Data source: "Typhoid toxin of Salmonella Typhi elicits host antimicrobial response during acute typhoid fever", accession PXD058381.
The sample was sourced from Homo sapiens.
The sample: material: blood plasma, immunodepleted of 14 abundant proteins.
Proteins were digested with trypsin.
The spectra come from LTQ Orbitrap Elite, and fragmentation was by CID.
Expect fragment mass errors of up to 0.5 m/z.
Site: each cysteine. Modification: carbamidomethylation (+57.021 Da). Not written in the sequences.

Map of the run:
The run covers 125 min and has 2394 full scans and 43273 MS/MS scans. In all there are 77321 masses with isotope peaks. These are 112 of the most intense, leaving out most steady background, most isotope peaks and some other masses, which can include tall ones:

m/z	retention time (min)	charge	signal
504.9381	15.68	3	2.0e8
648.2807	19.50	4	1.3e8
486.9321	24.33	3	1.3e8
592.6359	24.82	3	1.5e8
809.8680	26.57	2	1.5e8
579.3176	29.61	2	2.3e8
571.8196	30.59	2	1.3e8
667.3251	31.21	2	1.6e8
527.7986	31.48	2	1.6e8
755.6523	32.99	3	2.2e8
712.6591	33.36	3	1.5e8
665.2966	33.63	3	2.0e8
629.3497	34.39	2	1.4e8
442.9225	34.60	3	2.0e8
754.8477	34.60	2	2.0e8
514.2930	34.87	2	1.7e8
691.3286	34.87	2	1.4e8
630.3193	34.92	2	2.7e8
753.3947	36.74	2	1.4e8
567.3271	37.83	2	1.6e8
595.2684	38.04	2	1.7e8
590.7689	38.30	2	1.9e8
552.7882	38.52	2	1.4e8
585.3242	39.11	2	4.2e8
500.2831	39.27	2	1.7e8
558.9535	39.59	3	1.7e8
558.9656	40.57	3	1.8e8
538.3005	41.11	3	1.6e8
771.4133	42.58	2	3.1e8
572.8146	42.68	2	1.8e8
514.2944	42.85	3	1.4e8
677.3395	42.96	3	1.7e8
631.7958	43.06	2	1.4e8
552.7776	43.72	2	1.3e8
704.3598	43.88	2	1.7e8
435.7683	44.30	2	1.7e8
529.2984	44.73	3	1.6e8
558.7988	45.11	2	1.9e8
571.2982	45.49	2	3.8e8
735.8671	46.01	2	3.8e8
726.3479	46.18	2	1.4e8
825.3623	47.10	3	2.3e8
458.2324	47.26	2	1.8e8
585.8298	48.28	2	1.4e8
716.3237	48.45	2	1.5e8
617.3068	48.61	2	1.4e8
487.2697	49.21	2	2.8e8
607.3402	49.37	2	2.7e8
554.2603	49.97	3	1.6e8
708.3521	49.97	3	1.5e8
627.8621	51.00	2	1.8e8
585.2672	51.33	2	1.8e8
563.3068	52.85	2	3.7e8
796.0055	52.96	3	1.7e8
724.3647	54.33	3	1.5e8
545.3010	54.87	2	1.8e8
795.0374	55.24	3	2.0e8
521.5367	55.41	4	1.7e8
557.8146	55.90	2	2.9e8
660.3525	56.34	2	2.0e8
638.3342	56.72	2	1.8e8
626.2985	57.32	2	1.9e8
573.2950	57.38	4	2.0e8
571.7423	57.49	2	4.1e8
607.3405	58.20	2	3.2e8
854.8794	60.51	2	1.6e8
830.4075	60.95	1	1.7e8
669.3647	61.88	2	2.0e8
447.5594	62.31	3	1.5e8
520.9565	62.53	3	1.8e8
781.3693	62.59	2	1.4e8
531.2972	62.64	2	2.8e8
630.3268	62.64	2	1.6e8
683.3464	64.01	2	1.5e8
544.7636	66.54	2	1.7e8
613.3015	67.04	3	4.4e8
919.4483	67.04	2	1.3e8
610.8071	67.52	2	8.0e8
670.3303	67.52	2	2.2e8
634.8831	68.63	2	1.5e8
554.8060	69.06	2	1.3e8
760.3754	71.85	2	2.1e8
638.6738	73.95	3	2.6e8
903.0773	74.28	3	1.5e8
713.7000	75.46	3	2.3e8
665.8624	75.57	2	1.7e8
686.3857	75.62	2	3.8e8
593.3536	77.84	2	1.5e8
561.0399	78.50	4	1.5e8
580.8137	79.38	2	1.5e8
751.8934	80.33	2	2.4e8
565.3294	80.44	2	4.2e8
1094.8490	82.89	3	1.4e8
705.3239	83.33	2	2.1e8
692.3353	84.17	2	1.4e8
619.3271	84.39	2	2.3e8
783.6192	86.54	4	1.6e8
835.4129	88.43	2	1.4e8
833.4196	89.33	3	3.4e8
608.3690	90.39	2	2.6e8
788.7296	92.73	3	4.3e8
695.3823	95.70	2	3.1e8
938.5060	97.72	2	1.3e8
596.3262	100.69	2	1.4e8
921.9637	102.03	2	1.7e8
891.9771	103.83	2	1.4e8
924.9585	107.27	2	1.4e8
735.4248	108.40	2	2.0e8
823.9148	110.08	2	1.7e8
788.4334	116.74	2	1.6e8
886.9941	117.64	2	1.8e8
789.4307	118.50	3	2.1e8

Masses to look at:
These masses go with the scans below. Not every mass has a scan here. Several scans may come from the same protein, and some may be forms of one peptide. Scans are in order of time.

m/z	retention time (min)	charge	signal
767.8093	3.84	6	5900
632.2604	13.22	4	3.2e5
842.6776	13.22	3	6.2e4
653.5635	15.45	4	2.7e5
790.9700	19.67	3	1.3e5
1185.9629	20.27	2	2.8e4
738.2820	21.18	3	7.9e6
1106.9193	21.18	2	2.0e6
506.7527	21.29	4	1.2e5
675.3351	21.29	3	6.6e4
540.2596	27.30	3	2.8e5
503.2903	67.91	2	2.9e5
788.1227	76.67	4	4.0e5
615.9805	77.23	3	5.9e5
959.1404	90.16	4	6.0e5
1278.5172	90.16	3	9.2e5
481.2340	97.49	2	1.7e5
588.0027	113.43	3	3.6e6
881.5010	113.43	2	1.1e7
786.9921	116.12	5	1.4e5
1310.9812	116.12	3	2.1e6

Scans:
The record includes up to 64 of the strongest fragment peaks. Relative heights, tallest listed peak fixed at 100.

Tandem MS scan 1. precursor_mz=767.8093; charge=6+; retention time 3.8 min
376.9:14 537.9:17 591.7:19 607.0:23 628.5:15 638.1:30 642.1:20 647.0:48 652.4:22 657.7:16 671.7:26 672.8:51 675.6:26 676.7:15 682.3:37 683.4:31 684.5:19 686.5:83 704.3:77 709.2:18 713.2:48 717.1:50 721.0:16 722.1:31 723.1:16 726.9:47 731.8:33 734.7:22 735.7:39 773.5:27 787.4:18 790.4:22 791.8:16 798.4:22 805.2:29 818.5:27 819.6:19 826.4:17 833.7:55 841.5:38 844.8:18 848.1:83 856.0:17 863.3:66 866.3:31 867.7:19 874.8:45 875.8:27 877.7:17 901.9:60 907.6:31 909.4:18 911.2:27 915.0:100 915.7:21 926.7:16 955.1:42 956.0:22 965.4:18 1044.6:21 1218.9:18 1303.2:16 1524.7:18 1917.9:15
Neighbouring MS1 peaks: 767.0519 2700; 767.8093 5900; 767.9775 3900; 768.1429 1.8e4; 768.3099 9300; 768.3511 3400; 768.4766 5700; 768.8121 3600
Candidate peptides: none found

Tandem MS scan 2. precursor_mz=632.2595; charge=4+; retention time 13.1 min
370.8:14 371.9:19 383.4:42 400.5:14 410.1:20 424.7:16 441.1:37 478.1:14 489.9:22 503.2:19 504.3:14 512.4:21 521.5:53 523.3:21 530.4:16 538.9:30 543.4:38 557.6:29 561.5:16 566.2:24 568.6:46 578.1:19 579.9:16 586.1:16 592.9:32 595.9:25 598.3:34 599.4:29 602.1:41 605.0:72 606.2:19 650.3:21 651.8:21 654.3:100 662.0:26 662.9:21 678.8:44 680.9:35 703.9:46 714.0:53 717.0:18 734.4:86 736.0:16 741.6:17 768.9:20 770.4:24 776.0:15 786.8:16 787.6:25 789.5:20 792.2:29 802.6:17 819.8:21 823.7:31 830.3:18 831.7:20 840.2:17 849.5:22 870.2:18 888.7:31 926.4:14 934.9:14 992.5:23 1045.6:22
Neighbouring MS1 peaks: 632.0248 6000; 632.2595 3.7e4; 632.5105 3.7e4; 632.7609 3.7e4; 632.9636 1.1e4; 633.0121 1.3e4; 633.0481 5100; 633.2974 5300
Candidate peptides:
- RLLCN[Deamidated]GDNDCGDQSDEANCRR - very likely
- RLLCNGDN[Deamidated]DCGDQSDEANCRR - long shot
Localization is not certain.
Protein: Complement component C8 beta chain (C8B, P07358)
Assignments (first sequence):
- 568.6: y9(2+)
- 654.3: y11(2+)
- 734.4: y12(2+)
- 792.2: y13(2+)
- 934.9: y16(2+)
- 992.5: y17(2+)
- 383.4: b3
- 543.4: b4
- 830.3: b7
- 530.4: b9(2+)

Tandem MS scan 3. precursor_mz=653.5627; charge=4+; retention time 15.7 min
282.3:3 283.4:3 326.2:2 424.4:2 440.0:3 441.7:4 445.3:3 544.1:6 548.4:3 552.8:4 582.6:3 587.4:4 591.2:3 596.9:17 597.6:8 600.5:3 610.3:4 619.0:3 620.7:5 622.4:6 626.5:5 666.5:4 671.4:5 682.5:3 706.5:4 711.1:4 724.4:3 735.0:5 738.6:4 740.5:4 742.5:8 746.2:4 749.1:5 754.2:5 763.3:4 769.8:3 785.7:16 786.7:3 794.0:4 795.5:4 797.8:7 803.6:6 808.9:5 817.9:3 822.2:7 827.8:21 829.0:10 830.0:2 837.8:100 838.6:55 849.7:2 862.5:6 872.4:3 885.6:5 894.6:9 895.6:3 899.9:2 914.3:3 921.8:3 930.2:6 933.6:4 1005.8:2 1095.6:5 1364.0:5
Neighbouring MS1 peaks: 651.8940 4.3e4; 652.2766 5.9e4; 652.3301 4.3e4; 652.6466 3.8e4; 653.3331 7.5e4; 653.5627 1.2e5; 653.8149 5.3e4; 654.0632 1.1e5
Candidate peptides: no reliable match

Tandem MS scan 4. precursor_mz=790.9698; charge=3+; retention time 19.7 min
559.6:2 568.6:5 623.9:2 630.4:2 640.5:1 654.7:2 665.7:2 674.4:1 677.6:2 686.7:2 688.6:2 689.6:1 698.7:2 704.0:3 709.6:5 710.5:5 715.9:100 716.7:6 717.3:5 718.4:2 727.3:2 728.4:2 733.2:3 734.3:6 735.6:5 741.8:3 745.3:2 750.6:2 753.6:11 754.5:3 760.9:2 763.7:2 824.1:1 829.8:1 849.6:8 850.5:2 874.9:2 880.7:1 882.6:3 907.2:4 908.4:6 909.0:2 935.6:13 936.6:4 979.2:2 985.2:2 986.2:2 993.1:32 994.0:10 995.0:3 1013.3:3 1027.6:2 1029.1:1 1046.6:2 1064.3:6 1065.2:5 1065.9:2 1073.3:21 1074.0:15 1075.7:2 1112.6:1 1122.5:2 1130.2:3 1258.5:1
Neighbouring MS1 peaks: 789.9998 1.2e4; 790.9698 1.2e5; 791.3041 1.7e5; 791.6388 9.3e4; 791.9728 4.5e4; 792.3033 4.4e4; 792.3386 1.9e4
Candidate peptides:
- LLCN[Deamidated]GDNDCGDQSDEAN[Deamidated]CRR - long shot
- LLCN[Deamidated]GDN[Deamidated]DCGDQSDEANCRR - long shot
- LLCN[Deamidated]GDNDCGDQ[Deamidated]SDEANCRR - long shot
Localization is not certain.
Protein: Complement component C8 beta chain (C8B, P07358), if the peptide is right
Assignments (first sequence):
- 849.6: y14(2+)
- 935.6: y16(2+)
- 993.1: y17(2+)
- 1073.3: y18(2+)
- 715.9: y18(3+)
- 753.6: y19(3+)

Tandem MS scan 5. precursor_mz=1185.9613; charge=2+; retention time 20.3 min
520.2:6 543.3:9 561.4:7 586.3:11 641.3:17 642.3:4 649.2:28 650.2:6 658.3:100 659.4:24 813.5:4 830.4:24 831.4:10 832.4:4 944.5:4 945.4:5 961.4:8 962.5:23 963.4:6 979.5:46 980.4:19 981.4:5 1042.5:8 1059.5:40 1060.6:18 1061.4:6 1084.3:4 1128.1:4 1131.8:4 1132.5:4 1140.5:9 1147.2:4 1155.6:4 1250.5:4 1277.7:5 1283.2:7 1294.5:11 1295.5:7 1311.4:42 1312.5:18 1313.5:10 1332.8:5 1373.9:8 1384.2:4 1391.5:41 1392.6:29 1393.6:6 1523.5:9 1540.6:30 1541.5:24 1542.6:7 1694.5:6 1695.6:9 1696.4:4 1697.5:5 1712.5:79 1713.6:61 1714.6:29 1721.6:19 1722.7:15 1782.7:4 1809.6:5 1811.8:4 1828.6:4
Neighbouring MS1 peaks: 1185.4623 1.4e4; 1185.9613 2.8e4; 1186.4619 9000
Candidate peptides:
- RLLCN[Deamidated]GDNDCGDQSDEANCR as its M+1 isotope - likely
- RLLCN[Deamidated]GDNDCGDQ[Deamidated]SDEANCR - long shot
Protein: Complement component C8 beta chain (C8B, P07358)
Assignments (first sequence):
- 520.2: y4
- 649.2: y5
- 979.5: y8
- 1311.4: y11
- 1540.6: y13
- 1712.5: y15
- 543.3: b4
- 658.3: b5
- 830.4: b7
- 944.5: b8
- 1059.5: b9
- 1391.5: b12
- 1721.6: b15
- 1294.5: y11-17
- 1523.5: y13-17
- 1694.5: y15-18
- 1695.6: y15-17
- 1809.6: y16-18
- 641.3: b5-17
- 813.5: b7-17
- 961.4: y8-18 or b17(2+)
- 642.3: b5-17 iso1
- 650.2: y5 iso1
- 659.4: b5 iso1
- 831.4: b7 iso1
- 980.4: y8 iso1
- 1060.6: b9 iso1
- 1295.5: y11-17 iso1
- 1312.5: y11 iso1
- 1392.6: b12 iso1
- 1541.5: y13 iso1
- 1696.4: y15-17 iso1
- 1713.6: y15 iso1
- 1722.7: b15 iso1

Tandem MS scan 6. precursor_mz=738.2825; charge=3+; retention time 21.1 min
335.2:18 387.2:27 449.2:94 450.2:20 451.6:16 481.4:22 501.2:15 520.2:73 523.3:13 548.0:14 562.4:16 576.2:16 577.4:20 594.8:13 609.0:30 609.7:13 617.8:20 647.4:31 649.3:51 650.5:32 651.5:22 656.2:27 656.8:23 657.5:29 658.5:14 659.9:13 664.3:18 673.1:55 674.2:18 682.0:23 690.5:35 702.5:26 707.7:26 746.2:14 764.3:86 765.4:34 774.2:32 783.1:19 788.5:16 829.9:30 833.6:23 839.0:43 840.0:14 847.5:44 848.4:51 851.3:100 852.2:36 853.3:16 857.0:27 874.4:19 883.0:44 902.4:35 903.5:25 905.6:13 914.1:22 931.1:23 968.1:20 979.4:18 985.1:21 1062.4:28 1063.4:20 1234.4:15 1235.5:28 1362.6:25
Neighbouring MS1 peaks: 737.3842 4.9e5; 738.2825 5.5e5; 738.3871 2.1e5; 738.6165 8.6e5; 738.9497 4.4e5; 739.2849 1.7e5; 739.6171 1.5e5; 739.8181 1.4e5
Candidate peptides:
- LLCNGDNDCGDQSDEANCR - near certain
Protein: Complement component C8 beta chain (C8B, P07358)
Assignments:
- 335.2: y2
- 449.2: y3
- 520.2: y4
- 649.3: y5
- 764.3: y6
- 851.3: y7
- 979.4: y8
- 548.0: y9(2+)
- 576.2: y10(2+)
- 857.0: y15(2+)
- 914.1: y16(2+)
- 387.2: b3
- 501.2: b4
- 902.4: b8
- 1062.4: b9
- 1234.4: b11
- 617.8: b11(2+)
- 1362.6: b12
- 682.0: b12(2+)
- 783.1: b14(2+)
- 847.5: b15(2+)
- 883.0: b16(2+)
- 746.2: y6-18
- 656.2: y11(2+) or b6-17
- 450.2: y3 iso1
- 765.4: y6 iso1
- 852.2: y7 iso1
- 903.5: b8 iso1
- 1063.4: b9 iso1

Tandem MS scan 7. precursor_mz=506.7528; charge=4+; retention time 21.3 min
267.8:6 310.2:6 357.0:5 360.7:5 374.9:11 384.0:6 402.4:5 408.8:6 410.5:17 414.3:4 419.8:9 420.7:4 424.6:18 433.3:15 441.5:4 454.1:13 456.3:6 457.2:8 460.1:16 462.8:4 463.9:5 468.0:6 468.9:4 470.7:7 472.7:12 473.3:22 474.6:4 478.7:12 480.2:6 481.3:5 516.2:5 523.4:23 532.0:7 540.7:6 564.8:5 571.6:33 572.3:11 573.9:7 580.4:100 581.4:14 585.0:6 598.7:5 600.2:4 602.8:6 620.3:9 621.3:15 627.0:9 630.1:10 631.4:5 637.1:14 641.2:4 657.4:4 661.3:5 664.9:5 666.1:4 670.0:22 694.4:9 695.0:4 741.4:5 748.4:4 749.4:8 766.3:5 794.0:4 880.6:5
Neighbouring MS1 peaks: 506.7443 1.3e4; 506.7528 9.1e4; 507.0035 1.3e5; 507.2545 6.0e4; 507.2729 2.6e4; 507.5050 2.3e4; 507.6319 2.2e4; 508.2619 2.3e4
Candidate peptides:
- QNHEQEVNTLRSQLGDR - very likely
Assignments:
- 460.1: y4
- 472.7: y8(2+)
- 523.4: y9(2+)
- 580.4: y10(2+)
- 630.1: y11(2+)
- 694.4: y12(2+)
- 637.1: b5
- 766.3: b6
- 433.3: b7(2+)
- 571.6: y10-18(2+)
- 620.3: b5-17

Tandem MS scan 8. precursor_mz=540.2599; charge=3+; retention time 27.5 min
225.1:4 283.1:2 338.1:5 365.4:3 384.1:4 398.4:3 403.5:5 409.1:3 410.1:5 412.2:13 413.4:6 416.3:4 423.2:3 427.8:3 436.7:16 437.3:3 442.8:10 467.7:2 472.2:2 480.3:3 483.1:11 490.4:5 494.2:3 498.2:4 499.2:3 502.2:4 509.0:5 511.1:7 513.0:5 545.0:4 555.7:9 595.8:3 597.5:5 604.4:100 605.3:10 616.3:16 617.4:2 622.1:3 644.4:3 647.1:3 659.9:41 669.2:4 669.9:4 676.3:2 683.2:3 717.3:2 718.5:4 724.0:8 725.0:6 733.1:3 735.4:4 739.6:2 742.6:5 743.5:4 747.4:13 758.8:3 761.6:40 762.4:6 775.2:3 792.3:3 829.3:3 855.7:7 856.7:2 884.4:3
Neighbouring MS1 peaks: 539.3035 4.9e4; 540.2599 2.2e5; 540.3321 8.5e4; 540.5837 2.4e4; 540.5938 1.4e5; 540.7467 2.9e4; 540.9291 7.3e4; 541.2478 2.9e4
Candidate peptides:
- PGQEPPEHMAELQR - near certain
Protein: Sulfhydryl oxidase 1 (QSOX1, O00391)
Assignments:
- 416.3: y3
- 616.3: y5
- 747.4: y6
- 884.4: y7
- 442.8: y7(2+)
- 555.7: y9(2+)
- 604.4: y10(2+)
- 761.6: y13(2+)
- 283.1: b3
- 412.2: b4
- 735.4: b7
- 436.7: b8(2+)
- 659.9: y11-18(2+)
- 724.0: y12-18(2+)
- 483.1: y12-18(3+)
- 617.4: y5 iso1

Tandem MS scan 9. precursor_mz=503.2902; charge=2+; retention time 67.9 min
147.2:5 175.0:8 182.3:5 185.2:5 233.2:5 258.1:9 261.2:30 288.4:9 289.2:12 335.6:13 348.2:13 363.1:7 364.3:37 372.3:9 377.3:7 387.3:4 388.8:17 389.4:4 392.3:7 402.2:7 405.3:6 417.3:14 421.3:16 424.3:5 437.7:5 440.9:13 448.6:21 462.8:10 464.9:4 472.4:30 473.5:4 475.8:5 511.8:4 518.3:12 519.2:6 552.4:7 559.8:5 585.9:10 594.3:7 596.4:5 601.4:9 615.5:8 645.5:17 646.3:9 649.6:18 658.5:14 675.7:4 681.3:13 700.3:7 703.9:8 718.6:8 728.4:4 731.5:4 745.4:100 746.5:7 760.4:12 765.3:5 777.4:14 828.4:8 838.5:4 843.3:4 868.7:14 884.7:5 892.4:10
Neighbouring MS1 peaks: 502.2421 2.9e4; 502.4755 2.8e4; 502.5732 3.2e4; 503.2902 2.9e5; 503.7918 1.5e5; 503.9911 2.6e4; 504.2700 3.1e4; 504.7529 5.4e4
Candidate peptides:
- LFSGLAELR - near certain
Protein: Insulin-like growth factor-binding protein complex acid labile subunit (IGFALS, P35858)
Assignments:
- 175.0: y1
- 288.4: y2
- 417.3: y3
- 601.4: y5
- 658.5: y6
- 745.4: y7
- 892.4: y8
- 261.2: b2
- 348.2: b3
- 405.3: b4
- 518.3: b5
- 728.4: y7-17
- 364.3: y7-18(2+)
- 387.3: b4-18
- 700.3: b7-18
- 233.2: a2
- 746.5: y7 iso1

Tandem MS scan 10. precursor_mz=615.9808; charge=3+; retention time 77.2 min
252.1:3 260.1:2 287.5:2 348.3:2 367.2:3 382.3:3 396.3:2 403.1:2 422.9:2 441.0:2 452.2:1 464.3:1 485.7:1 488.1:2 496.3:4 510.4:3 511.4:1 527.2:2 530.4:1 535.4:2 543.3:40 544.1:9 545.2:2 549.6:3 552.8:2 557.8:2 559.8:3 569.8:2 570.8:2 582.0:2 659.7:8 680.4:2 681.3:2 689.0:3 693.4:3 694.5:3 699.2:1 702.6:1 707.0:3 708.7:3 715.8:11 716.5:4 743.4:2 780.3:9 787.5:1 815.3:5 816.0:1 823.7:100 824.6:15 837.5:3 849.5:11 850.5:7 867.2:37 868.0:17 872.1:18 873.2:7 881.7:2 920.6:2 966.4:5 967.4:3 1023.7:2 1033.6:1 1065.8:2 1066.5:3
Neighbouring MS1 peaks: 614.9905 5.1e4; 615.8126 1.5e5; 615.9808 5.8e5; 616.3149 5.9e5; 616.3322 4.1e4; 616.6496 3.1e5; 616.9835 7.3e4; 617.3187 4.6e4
Candidate peptides:
- LSSELNHVQ[Deamidated]EVLEGYK - likely
- LSSELN[Deamidated]HVQEVLEGYK - long shot
Localization is not certain.
Assignments (first sequence):
- 367.2: y3
- 496.3: y4
- 837.5: y7
- 966.4: y8
- 715.8: y12(2+)
- 780.3: y13(2+)
- 823.7: y14(2+)
- 867.2: y15(2+)
- 441.0: b8(2+)
- 543.3: y14-18(3+)
- 967.4: y8 iso1

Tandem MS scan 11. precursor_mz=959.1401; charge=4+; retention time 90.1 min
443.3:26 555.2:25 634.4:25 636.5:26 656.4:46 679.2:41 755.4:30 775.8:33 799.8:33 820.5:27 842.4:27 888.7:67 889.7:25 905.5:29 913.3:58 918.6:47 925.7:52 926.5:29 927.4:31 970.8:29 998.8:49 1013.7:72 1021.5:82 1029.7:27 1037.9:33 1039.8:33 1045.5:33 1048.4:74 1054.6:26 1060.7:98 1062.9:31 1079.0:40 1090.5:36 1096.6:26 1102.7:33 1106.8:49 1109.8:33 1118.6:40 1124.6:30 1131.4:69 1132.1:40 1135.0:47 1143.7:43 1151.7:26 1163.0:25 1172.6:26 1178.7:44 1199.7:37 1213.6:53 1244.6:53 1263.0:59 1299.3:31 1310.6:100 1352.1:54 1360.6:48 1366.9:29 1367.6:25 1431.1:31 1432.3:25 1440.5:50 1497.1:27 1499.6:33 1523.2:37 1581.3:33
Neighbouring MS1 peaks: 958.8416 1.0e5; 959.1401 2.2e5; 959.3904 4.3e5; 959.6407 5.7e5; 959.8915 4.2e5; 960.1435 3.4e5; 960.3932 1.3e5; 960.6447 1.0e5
Candidate peptides:
- ADPGTPGEAEGPACPAACVCSYDDDADELSVFCSSR - very likely
Protein: Insulin-like growth factor-binding protein complex acid labile subunit (IGFALS, P35858)
Assignments:
- 656.4: y5
- 755.4: y6
- 842.4: y7
- 1199.7: y10
- 1062.9: y18(2+)
- 1178.7: y20(2+)
- 1263.0: y22(2+)
- 1310.6: b14
- 1440.5: b28(2+)
- 1367.6: y12-18

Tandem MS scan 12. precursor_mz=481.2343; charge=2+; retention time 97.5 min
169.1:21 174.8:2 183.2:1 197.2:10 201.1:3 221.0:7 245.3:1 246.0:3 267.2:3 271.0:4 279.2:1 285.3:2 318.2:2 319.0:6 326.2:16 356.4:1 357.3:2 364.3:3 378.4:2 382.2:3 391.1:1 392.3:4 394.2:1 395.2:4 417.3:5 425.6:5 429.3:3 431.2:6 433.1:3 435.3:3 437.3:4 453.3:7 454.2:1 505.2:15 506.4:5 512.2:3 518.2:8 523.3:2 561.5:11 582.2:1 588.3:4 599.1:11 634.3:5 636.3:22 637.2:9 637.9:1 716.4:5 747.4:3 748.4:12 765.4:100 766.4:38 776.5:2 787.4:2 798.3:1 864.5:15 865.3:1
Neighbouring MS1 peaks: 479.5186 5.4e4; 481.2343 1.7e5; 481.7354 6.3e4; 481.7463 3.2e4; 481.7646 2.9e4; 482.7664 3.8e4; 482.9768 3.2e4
Candidate peptides:
- PVEMMQAR - near certain
Protein: Alpha-2-antiplasmin (SERPINF2, P08697)
Assignments:
- 505.2: y4
- 636.3: y5
- 765.4: y6
- 864.5: y7
- 197.2: b2
- 326.2: b3
- 588.3: b5
- 716.4: b6
- 787.4: b7
- 747.4: y6-18
- 748.4: y6-17
- 169.1: a2
- 429.3: a4
- 637.2: y5 iso1
- 766.4: y6 iso1

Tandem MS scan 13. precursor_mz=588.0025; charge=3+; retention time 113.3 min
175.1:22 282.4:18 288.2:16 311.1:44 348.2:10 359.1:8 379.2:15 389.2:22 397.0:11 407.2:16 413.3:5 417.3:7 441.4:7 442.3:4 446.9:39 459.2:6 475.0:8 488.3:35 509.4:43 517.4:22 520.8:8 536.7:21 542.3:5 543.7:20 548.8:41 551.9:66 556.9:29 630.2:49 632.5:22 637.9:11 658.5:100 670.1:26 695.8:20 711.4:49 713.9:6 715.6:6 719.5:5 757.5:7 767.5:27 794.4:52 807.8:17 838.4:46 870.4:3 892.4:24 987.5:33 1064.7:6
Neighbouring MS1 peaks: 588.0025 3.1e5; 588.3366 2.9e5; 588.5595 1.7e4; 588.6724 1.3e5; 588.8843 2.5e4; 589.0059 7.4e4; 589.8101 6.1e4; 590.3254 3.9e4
Compared with scan 9, this peptide measures about 756.42 Da heavier. Shared peaks include scan 9's y1, y2, y3, y6 and y8.
Candidate peptides:
- LAYLQPALFSGLAELR - near certain
Protein: Insulin-like growth factor-binding protein complex acid labile subunit (IGFALS, P35858)
Assignments:
- 175.1: y1
- 288.2: y2
- 417.3: y3
- 488.3: y4
- 658.5: y6
- 892.4: y8
- 446.9: y8(2+)
- 348.2: b3
- 757.5: b7
- 379.2: b7(2+)
- 870.4: b8
- 509.4: b9(2+)
- 637.9: b12(2+)
- 794.4: b15(2+)
- 543.7: b10-18(2+)

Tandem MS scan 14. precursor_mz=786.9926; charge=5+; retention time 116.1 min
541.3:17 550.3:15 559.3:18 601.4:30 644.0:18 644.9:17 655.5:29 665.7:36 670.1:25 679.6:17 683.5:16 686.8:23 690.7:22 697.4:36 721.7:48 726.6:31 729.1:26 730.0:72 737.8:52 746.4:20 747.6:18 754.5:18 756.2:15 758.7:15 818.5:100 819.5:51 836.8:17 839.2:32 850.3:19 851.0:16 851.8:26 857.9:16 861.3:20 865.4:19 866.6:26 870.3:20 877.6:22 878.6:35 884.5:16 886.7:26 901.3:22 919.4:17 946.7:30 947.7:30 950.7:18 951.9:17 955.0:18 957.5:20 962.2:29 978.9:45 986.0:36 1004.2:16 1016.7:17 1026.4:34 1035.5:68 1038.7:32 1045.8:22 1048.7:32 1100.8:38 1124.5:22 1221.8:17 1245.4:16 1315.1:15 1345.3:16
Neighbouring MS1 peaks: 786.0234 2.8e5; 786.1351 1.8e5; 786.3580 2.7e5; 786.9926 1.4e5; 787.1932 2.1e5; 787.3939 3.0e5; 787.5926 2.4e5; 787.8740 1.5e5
Candidate peptides:
- GGASEHITTLAYQELPTADLMQEWGDAVQYNPAIIK - very likely
Protein: Complement component C8 beta chain (C8B, P07358)
Assignments:
- 541.3: y5
- 655.5: y6
- 818.5: y7
- 946.7: y8
- 1045.8: y9
- 866.6: y15(2+)
- 1038.7: b11
- 601.4: b12(2+)
- 665.7: b13(2+)
- 730.0: b14(2+)
- 978.9: b19(2+)
- 1100.8: b21(2+)
- 819.5: y7 iso1

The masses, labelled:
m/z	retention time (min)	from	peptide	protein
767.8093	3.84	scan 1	unassigned	-
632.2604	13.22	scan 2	RLLCN[Deamidated]GDNDCGDQSDEANCRR (site uncertain)	C8B
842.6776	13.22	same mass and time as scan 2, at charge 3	RLLCN[Deamidated]GDNDCGDQSDEANCRR (site uncertain)	C8B
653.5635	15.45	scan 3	unassigned	-
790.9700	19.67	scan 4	LLCN[Deamidated]GDNDCGDQSDEAN[Deamidated]CRR (only a guess)	C8B, if the peptide is right
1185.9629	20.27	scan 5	RLLCN[Deamidated]GDNDCGDQSDEANCR as its M+1 isotope (modification uncertain)	C8B
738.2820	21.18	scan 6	LLCNGDNDCGDQSDEANCR	C8B
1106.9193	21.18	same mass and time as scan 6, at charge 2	LLCNGDNDCGDQSDEANCR	C8B
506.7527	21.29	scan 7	QNHEQEVNTLRSQLGDR	-
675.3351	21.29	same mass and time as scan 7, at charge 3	QNHEQEVNTLRSQLGDR	-
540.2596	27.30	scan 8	PGQEPPEHMAELQR	QSOX1
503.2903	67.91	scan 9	LFSGLAELR	IGFALS
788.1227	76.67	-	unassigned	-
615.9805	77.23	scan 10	LSSELNHVQ[Deamidated]EVLEGYK (site uncertain)	-
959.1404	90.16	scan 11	ADPGTPGEAEGPACPAACVCSYDDDADELSVFCSSR	IGFALS
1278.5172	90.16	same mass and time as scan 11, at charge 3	ADPGTPGEAEGPACPAACVCSYDDDADELSVFCSSR	IGFALS
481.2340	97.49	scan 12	PVEMMQAR	SERPINF2
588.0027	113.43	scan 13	LAYLQPALFSGLAELR	IGFALS
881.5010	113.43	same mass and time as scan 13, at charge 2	LAYLQPALFSGLAELR	IGFALS
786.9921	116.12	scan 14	GGASEHITTLAYQELPTADLMQEWGDAVQYNPAIIK	C8B
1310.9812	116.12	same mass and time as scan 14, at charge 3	GGASEHITTLAYQELPTADLMQEWGDAVQYNPAIIK	C8B

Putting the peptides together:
- Scans 2, 5, 6 and 14: 4 peptides of Complement component C8 beta chain (C8B, P07358). These scans cover residues 137-157 and 429-464 of its 591 residues. Scan 4 may belong here too.
- Scans 9, 11 and 13: 3 peptides of Insulin-like growth factor-binding protein complex acid labile subunit (IGFALS, P35858). These scans cover residues 28-63 and 206-221 of its 605 residues.